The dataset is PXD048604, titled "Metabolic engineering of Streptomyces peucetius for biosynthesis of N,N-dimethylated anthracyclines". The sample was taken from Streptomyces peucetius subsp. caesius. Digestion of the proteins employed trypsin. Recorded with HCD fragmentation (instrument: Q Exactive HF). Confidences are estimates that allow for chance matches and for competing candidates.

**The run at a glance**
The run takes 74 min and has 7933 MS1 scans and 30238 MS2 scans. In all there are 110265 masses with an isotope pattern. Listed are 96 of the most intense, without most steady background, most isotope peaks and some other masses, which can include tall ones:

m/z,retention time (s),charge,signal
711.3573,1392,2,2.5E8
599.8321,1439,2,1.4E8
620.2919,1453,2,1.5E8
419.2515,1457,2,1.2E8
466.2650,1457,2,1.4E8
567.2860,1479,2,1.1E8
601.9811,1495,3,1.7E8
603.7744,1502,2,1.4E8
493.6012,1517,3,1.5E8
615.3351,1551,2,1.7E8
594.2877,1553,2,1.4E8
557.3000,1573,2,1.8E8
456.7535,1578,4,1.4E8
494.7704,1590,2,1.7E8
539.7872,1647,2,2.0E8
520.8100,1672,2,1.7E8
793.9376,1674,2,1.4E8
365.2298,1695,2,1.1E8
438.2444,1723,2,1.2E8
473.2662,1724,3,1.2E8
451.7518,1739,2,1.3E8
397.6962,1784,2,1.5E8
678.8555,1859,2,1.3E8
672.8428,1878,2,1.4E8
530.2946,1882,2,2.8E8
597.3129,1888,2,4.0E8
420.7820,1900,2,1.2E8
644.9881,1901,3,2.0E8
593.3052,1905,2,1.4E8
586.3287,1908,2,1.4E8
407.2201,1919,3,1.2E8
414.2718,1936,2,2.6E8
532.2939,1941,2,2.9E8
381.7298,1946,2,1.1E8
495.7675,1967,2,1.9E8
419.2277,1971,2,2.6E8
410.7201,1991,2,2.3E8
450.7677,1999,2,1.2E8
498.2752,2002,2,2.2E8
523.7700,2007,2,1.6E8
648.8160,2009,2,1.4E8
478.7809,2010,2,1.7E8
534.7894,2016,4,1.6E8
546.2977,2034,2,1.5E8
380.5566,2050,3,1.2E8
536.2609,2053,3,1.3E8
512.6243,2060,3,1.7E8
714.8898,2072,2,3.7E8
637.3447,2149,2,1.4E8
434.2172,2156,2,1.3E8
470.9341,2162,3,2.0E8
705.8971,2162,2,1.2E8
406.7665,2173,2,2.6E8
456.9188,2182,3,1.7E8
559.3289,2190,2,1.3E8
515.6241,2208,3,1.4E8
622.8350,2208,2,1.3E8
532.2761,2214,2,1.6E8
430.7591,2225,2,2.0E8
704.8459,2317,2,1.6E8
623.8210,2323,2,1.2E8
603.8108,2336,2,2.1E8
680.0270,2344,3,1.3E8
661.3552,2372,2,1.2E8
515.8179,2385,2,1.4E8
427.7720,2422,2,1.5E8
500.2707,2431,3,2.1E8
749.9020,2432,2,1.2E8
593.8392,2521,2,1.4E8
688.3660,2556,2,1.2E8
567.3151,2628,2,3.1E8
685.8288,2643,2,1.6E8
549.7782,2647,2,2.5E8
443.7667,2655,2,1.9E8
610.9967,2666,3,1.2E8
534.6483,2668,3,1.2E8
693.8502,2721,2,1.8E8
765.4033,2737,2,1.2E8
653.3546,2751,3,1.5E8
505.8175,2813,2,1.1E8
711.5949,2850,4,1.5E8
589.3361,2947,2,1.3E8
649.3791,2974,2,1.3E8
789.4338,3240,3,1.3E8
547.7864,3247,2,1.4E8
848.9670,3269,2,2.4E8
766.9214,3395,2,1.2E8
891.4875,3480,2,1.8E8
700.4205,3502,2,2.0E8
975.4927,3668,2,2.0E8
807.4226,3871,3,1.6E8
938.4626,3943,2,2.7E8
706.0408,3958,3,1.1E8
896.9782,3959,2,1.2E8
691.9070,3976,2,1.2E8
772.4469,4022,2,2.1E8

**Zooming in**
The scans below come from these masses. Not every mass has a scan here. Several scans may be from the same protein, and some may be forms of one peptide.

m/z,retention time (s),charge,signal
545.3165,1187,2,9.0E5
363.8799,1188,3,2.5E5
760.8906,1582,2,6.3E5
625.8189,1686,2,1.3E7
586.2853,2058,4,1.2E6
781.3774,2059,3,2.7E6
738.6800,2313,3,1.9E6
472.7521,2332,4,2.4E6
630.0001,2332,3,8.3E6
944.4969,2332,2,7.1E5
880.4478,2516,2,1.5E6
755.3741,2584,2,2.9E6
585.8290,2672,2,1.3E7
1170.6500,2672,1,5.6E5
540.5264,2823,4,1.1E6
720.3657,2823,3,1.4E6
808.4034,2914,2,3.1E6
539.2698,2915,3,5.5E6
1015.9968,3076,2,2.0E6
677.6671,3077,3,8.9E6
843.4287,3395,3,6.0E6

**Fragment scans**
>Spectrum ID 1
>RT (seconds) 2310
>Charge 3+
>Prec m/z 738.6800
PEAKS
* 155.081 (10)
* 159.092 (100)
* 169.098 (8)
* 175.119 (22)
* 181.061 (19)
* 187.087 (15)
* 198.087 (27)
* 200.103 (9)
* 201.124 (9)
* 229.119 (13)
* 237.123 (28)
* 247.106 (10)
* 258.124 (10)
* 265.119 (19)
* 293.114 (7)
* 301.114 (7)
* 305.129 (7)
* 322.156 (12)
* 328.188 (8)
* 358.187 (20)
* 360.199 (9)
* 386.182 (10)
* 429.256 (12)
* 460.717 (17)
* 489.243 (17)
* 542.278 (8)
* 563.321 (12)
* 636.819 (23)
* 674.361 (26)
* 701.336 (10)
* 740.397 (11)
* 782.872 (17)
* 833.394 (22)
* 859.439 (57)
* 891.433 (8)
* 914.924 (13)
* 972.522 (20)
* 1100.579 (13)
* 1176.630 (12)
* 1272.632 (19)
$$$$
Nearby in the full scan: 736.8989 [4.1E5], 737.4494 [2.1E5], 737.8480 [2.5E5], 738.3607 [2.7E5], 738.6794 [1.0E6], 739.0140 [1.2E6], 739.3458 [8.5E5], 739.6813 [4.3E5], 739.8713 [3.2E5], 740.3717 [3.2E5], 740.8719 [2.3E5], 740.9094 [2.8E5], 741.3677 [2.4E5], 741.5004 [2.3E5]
Likeliest peptide: AGAWYTYEGDQLGQGKENAR (0.99)
From: Protein RecA (recA, A0ABY6IDK2)
Annotation:
- immonium W, 159.092
- y1+, 175.119
- b3+, 200.103
- int. YT-CO, 237.123
- int. YT-H2O, 247.106
- int. AW, 258.124
- int. YT, 265.119
- int. YE, 293.114
- int. GDQ, 301.114
- a4+, 358.187
- y3+, 360.199
- b4+, 386.182
- y4+, 489.243
- y10-NH3++, 542.278
- y12++, 636.819
- y6+, 674.361
- y13++, 701.336
- y14++, 782.872
- y15++, 833.394
- y8+, 859.439
- y16++, 914.924
- y9+, 972.522
- y10+, 1100.579
- y12+, 1272.632

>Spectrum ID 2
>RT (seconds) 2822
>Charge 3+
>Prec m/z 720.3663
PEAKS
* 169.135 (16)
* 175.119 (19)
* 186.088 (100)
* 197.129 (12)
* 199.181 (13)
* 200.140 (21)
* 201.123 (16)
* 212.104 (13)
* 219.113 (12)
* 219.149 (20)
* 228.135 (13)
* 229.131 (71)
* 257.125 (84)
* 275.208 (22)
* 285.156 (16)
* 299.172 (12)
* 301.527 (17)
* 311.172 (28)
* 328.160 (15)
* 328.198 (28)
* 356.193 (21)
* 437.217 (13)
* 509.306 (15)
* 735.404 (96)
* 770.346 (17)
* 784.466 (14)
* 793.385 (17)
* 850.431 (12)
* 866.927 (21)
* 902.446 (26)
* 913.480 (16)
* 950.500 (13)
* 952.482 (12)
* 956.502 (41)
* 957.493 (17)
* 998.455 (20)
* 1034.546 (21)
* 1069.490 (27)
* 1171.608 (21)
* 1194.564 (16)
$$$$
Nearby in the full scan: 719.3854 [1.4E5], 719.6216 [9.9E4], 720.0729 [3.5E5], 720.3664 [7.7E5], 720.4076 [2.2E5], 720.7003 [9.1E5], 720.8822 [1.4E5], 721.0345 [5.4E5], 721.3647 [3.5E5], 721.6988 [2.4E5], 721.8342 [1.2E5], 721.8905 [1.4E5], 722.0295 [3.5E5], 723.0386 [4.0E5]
Likeliest peptide: AGGAVAFVDAEHALDPEYAKK (0.99)
From: Protein RecA (recA, A0ABY6IDK2)
Annotation:
- b3+, 186.088
- int. AK, 200.140
- int. AF, 219.113
- int. GAV, 228.135
- a4+, 229.131
- b4+, 257.125
- y2+, 275.208
- int. GGAV, 285.156
- int. GAVA, 299.172
- y5-NH3++, 311.172
- a5+, 328.198
- b5+, 356.193
- int. HALD, 437.217
- y4+, 509.306
- y6+, 735.404
- y14++, 793.385
- y7+, 850.431
- y15++, 866.927
- y16++, 902.446
- y9+, 1034.546
- y10+, 1171.608

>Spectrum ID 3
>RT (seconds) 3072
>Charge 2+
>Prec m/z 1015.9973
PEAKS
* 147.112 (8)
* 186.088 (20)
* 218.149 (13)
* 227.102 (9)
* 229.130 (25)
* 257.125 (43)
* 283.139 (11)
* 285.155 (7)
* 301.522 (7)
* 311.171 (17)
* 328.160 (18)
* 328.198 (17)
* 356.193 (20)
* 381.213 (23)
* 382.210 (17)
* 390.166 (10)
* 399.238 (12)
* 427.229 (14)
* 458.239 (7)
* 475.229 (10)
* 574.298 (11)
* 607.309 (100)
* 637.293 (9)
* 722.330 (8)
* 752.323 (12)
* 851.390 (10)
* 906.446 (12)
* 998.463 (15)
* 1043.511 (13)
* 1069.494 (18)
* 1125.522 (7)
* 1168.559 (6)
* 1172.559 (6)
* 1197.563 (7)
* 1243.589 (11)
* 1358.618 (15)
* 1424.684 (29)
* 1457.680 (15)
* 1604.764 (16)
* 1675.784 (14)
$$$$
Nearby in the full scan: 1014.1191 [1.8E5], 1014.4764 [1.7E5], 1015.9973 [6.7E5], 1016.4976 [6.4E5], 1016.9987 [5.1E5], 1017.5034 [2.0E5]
Relative to scan 2, the neutral mass is about 128.10 Da lighter. Shared peaks include scan 2's b3+, b4+ and b5+. Shifted by that mass: scan 2's y2+ to 147.112 (y1+ here), y4+ to 381.213 (y3+ here), y6+ to 607.309 (y5+ here), y7+ to 722.330 (y6+ here), y9+ to 906.446 (y8+ here).
Likeliest peptide: AGGAVAFVDAEHALDPEYAK (0.99)
From: Protein RecA (recA, A0ABY6IDK2)
Annotation:
- y1+, 147.112
- b3+, 186.088
- y2+, 218.149
- int. PE, 227.102
- a4+, 229.130
- b4+, 257.125
- int. GGAV, 285.155
- a5+, 328.198
- b5+, 356.193
- y3+, 381.213
- int. PEY, 390.166
- b6+, 427.229
- b7+, 574.298
- y5+, 607.309
- y6+, 722.330
- y8+, 906.446
- y9+, 1043.511
- b12+, 1125.522
- y10+, 1172.559
- y11+, 1243.589
- y12+, 1358.618
- b15+, 1424.684
- y13+, 1457.680
- y14+, 1604.764
- y15+, 1675.784

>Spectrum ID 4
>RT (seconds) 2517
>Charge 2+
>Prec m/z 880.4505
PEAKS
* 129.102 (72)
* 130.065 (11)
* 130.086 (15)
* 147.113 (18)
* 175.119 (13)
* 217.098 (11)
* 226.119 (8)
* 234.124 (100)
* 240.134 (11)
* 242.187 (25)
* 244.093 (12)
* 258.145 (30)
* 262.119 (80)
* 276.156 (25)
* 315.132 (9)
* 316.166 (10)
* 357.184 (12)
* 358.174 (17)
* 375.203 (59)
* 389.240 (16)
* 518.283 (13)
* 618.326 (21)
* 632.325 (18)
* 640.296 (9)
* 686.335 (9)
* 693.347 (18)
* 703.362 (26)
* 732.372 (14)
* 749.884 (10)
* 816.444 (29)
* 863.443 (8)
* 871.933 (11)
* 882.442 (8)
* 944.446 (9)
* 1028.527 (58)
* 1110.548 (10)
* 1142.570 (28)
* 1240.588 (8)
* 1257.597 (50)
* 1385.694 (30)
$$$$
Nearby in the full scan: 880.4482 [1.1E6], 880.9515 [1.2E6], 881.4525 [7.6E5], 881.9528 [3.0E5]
Likeliest peptide: NFLKDNPDLANEIEK (0.99)
From: Protein RecA (recA, A0ABY6IDK2)
Annotation:
- y1-H2O+, 129.102
- y1-NH3+, 130.086
- y1+, 147.113
- a2+, 234.124
- int. LK, 242.187
- int. NE, 244.093
- y2-H2O+, 258.145
- b2+, 262.119
- y2+, 276.156
- int. ANE, 315.132
- b3-NH3+, 358.174
- b3+, 375.203
- y3+, 389.240
- y4+, 518.283
- b5+, 618.326
- y5+, 632.325
- int. PDLANE, 640.296
- b12++, 686.335
- y12++, 693.347
- y6+, 703.362
- b6+, 732.372
- y13++, 749.884
- y7+, 816.444
- p-NH3++, 871.933
- b8+, 944.446
- y9+, 1028.527
- b10-H2O+, 1110.548
- y10+, 1142.570
- y11+, 1257.597
- y12+, 1385.694

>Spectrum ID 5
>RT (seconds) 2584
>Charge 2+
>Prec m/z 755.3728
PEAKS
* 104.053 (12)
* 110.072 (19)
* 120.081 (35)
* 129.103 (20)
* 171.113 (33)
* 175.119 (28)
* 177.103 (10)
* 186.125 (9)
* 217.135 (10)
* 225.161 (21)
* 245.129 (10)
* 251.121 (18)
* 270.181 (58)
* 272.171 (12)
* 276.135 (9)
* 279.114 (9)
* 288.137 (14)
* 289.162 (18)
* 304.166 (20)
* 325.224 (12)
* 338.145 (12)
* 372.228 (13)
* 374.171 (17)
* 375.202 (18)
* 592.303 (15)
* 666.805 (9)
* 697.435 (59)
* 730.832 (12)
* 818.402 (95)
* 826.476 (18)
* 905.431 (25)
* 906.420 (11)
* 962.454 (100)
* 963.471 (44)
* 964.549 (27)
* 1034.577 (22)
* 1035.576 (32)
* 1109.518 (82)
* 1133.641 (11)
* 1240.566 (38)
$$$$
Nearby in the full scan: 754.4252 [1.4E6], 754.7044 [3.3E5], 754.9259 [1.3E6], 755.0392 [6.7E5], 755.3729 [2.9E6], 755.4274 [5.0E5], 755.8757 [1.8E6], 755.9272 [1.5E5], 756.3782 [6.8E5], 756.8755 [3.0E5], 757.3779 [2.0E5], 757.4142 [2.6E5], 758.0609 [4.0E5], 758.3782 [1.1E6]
Likeliest peptide: IGVMFGSPETTTGGR (0.99)
From: Protein RecA (recA, A0ABY6IDK2)
Annotation:
- immonium M, 104.053
- immonium F, 120.081
- b2+, 171.113
- y1+, 175.119
- int. MF-CO, 251.121
- b3+, 270.181
- int. MF, 279.114
- int. GVM, 288.137
- y3+, 289.162
- y6+, 592.303
- y8+, 818.402
- y9+, 905.431
- y10+, 962.454
- y11+, 1109.518
- y12+, 1240.566

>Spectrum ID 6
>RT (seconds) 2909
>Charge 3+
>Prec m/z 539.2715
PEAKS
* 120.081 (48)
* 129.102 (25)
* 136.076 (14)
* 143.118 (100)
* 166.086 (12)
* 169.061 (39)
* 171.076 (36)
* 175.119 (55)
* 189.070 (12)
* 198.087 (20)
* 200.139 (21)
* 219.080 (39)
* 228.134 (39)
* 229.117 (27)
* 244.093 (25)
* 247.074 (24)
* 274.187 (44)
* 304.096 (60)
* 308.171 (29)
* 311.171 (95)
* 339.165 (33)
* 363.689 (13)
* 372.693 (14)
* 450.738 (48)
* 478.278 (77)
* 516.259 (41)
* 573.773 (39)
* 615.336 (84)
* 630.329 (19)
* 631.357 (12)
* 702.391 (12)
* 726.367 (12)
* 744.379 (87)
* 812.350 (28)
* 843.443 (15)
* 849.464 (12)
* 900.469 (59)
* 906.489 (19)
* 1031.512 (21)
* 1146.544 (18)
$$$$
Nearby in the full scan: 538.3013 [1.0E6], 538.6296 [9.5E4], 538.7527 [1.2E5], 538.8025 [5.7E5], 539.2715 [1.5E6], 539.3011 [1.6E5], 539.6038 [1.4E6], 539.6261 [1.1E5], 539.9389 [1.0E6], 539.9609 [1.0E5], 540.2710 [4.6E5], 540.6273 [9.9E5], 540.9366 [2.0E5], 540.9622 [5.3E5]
Likeliest peptide: EGGLIDMGVEHGFVR (0.99)
From: Protein RecA (recA, A0ABY6IDK2)
Annotation:
- immonium F, 120.081
- b2-H2O+, 169.061
- y1+, 175.119
- int. MG, 189.070
- int. DM-CO, 219.080
- int. GGL, 228.134
- int. ID, 229.117
- b3+, 244.093
- int. DM, 247.074
- y2+, 274.187
- int. DMG, 304.096
- y5++, 308.171
- b4-H2O+, 339.165
- y6-H2O++, 363.689
- y6++, 372.693
- y8++, 450.738
- y4+, 478.278
- y9++, 516.259
- y10++, 573.773
- y5+, 615.336
- y6-H2O+, 726.367
- y6+, 744.379
- y7+, 843.443
- y8+, 900.469
- y9+, 1031.512
- y10+, 1146.544

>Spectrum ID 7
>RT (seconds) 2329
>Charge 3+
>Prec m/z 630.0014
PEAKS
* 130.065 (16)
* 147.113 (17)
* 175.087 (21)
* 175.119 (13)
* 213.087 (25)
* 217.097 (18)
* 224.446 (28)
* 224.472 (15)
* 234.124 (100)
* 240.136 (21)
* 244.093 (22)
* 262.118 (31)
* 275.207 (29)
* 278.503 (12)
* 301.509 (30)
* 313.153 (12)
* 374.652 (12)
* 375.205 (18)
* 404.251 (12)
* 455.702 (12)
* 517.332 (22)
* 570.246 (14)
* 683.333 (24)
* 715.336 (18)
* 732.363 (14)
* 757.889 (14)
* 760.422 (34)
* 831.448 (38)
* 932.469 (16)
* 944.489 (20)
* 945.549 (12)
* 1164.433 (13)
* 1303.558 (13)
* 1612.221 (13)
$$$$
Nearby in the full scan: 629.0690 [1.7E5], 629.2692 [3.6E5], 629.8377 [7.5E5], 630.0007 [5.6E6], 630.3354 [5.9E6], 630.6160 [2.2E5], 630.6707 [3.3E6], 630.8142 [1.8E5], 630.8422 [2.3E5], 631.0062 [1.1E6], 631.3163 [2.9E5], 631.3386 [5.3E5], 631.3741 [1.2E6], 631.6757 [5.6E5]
Compared with scan 4, this peptide measures about 128.10 Da heavier. Shared peaks include scan 4's b2+, b3+, b6+ and y1+. Moved by the same mass: scan 4's y2+ to 404.251 (y3+ here), y3+ to 517.332 (y4+ here), y5+ to 760.422 (y6+ here), y6+ to 831.448 (y7+ here).
Likeliest peptide: NFLKDNPDLANEIEKK (0.99)
From: Protein RecA (recA, A0ABY6IDK2)
Annotation:
- y1+, 147.113
- int. PD, 213.087
- a2+, 234.124
- int. NE, 244.093
- b2+, 262.118
- y2+, 275.207
- b3+, 375.205
- y3+, 404.251
- y4+, 517.332
- b6-NH3+, 715.336
- b6+, 732.363
- y6+, 760.422
- y7+, 831.448
- p++, 944.489

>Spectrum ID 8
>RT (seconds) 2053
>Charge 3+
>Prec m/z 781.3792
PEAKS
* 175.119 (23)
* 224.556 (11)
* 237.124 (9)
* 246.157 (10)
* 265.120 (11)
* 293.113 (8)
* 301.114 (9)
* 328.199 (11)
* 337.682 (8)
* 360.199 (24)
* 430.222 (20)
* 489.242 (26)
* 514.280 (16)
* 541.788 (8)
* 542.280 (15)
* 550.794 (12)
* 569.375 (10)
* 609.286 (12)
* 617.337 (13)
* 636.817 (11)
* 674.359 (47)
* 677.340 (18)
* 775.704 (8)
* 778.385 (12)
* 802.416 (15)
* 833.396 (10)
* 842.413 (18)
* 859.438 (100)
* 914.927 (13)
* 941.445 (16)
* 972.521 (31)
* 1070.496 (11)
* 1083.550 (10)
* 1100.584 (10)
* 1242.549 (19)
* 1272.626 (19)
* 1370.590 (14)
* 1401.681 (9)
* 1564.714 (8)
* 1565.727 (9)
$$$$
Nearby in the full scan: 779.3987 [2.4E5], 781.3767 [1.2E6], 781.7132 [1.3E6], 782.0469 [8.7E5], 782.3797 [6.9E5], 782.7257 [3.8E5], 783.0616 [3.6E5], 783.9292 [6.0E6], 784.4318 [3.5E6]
Relative to scan 1, the neutral mass is about 128.10 Da heavier. Recurring here: that scan's y6+, y8+, y9+, y10+, y12+, y12++, y15++ and y16++. Shifted by that mass: scan 1's b3+ to 328.199 (b4+ here), b4+ to 514.280 (b5+ here).
Likeliest peptide: KAGAWYTYEGDQLGQGKENAR (0.99)
From: Protein RecA (recA, A0ABY6IDK2)
Annotation:
- y1+, 175.119
- int. YT-CO, 237.124
- y2+, 246.157
- int. YT, 265.120
- int. YE, 293.113
- int. GDQ, 301.114
- b4+, 328.199
- y6++, 337.682
- y3+, 360.199
- y8++, 430.222
- y4+, 489.242
- b5+, 514.280
- y10-H2O++, 541.788
- y10-NH3++, 542.280
- y10++, 550.794
- y5+, 617.337
- y12++, 636.817
- y6+, 674.359
- b6+, 677.340
- p-NH3+++, 775.704
- b7+, 778.385
- y7+, 802.416
- y15++, 833.396
- y8-NH3+, 842.413
- y8+, 859.438
- y16++, 914.927
- b8+, 941.445
- y9+, 972.521
- b9+, 1070.496
- y10-NH3+, 1083.550
- y10+, 1100.584
- b11+, 1242.549
- y12+, 1272.626
- b12+, 1370.590
- y13+, 1401.681

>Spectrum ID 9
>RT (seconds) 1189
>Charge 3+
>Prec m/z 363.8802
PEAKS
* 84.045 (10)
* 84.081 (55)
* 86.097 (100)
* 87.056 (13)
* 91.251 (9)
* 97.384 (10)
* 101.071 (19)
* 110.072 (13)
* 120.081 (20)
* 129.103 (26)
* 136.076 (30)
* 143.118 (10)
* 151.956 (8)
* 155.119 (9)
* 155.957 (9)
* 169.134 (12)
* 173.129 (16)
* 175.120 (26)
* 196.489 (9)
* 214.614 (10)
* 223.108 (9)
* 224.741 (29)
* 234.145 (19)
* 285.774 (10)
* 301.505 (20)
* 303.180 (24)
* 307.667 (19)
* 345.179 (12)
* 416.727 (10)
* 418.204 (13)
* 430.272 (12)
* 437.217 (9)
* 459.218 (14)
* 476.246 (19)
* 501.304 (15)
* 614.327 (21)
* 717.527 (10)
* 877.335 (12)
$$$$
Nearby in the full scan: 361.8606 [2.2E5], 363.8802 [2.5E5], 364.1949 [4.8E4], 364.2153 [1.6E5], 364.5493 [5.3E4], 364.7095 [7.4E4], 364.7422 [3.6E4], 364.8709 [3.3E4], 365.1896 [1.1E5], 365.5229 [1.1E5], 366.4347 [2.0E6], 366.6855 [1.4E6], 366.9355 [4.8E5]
Likeliest peptide: KITSALNQSK (0.90)
From: Protein RecA (recA, A0ABY6IDK2)
Annotation:
- immonium Q-NH3, 84.045
- immonium K-NH3, 84.081
- immonium L/I, 86.097
- immonium N, 87.056
- immonium Q, 101.071
- y1-H2O+, 129.103
- y2+, 234.145
- y3-NH3+, 345.179
- b4+, 430.272
- y4-NH3+, 459.218
- y4+, 476.246
- b5+, 501.304

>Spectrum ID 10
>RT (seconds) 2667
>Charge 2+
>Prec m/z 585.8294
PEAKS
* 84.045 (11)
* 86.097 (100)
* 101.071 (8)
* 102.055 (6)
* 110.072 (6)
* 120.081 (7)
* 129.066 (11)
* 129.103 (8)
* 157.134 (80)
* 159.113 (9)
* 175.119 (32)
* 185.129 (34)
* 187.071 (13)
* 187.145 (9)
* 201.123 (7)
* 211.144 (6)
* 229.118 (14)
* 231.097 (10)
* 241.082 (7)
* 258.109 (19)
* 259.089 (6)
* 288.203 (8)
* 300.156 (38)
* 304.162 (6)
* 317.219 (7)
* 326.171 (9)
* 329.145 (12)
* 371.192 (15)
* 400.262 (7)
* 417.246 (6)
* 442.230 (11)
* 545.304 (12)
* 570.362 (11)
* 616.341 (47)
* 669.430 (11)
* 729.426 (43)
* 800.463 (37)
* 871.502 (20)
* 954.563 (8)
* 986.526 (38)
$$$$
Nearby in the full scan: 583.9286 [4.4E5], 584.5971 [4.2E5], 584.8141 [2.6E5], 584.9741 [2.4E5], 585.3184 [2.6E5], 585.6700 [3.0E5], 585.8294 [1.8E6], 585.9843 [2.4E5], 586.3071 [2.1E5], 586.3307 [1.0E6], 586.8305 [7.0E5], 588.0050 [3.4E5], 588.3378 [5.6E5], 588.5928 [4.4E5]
Likeliest peptide: ALDAALAQIER (0.99)
From: Protein RecA (recA, A0ABY6IDK2)
Annotation:
- immonium E-H2O, 84.045
- immonium L/I, 86.097
- immonium Q, 101.071
- immonium E, 102.055
- a2+, 157.134
- y1+, 175.119
- b2+, 185.129
- int. DA, 187.071
- int. LD-CO, 201.123
- int. LD, 229.118
- int. DAA, 258.109
- b3+, 300.156
- y2+, 304.162
- b4+, 371.192
- y3+, 417.246
- b5+, 442.230
- y4+, 545.304
- y5+, 616.341
- y6+, 729.426
- y7+, 800.463
- y8+, 871.502
- y9+, 986.526

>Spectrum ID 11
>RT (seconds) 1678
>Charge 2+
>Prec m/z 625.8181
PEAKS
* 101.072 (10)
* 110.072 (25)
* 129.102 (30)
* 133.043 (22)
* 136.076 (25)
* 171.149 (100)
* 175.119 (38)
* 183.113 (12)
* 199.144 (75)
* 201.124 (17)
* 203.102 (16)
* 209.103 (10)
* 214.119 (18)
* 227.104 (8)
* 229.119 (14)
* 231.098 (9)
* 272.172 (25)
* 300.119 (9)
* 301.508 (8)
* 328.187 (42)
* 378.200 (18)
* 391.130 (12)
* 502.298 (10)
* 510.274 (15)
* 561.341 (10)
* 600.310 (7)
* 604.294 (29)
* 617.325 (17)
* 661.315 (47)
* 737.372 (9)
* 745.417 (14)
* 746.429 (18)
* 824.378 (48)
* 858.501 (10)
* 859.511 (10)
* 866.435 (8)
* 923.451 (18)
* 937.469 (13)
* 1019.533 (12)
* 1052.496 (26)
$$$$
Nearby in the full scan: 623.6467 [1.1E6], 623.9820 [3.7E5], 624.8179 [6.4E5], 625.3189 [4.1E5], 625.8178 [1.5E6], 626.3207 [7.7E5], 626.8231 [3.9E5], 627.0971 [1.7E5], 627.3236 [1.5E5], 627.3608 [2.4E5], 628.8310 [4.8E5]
Likeliest peptide: VVEVYGPESSGK (0.99)
From: Protein RecA (recA, A0ABY6IDK2)
Annotation:
- y1-H2O+, 129.102
- immonium Y, 136.076
- a2+, 171.149
- b2+, 199.144
- int. VE-CO, 201.124
- int. PE, 227.104
- int. VE, 229.119
- b3+, 328.187
- y4+, 378.200
- y6+, 604.294
- y7+, 661.315
- y8+, 824.378
- y9+, 923.451
- y10+, 1052.496

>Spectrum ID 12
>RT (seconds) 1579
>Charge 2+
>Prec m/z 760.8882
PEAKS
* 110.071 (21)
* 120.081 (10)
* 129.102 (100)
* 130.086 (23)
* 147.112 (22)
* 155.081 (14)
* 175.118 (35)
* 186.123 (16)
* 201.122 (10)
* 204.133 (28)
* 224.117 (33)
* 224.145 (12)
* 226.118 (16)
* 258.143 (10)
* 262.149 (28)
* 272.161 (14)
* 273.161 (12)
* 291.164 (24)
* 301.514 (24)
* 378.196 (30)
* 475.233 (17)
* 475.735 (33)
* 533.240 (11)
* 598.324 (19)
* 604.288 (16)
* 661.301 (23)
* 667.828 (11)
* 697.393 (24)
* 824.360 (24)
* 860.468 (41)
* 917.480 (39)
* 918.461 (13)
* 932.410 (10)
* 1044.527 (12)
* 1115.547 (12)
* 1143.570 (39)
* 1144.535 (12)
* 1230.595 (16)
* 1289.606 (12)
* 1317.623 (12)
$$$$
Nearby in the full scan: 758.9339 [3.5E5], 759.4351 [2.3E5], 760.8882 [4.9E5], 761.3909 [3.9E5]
Against scan 11, this peptide measures about 270.14 Da heavier. The peaks in common include that scan's y4+, y6+, y7+ and y8+. Shifted by that mass: scan 11's b3+ to 598.324 (b5+ here).
Likeliest peptide: (+57.02)-GRVVEVYGPESSGK (0.55); alternatively GRVVE(+57.02)VYGPESSGK (0.10); alternatively something else (0.35)
These differ only in where the modification sits.
From: Protein RecA (recA, A0ABY6IDK2), if the peptide is right
Annotation, assuming the first:
- y1-H2O+, 129.102
- y1-NH3+, 130.086
- y1+, 147.112
- y2-H2O+, 186.123
- y2+, 204.133
- y3+, 291.164
- y4+, 378.196
- b5+, 598.324
- y6+, 604.288
- y7+, 661.301
- b6+, 697.393
- y8+, 824.360
- b7+, 860.468
- b8+, 917.480
- b10+, 1143.570
- b11+, 1230.595
- b12+, 1317.623

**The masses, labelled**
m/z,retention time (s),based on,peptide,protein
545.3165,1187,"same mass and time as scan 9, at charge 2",KITSALNQSK,recA
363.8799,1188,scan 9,KITSALNQSK,recA
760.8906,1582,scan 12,(+57.02)-GRVVEVYGPESSGK (uncertain),"recA, if the peptide is right"
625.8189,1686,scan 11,VVEVYGPESSGK,recA
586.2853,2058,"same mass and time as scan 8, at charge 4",KAGAWYTYEGDQLGQGKENAR,recA
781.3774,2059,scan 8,KAGAWYTYEGDQLGQGKENAR,recA
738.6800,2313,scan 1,AGAWYTYEGDQLGQGKENAR,recA
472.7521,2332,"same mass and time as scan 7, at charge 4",NFLKDNPDLANEIEKK,recA
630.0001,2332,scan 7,NFLKDNPDLANEIEKK,recA
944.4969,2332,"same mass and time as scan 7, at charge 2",NFLKDNPDLANEIEKK,recA
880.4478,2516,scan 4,NFLKDNPDLANEIEK,recA
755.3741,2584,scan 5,IGVMFGSPETTTGGR,recA
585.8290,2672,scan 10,ALDAALAQIER,recA
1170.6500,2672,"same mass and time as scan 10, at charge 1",ALDAALAQIER,recA
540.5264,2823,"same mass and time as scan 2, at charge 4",AGGAVAFVDAEHALDPEYAKK,recA
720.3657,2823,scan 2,AGGAVAFVDAEHALDPEYAKK,recA
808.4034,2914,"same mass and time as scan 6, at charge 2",EGGLIDMGVEHGFVR,recA
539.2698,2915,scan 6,EGGLIDMGVEHGFVR,recA
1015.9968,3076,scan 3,AGGAVAFVDAEHALDPEYAK,recA
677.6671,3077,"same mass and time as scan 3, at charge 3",AGGAVAFVDAEHALDPEYAK,recA
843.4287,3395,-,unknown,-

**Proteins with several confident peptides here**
- Scans 1, 2, 3, 4, 5, 6, 7, 8, 9, 10 and 11: 11 peptides of Protein RecA (recA, A0ABY6IDK2). These scans cover residues 9-19, 61-72, 86-106, 177-186, 199-213 and 271-322 of its 374 residues. Scan 12 may belong here too.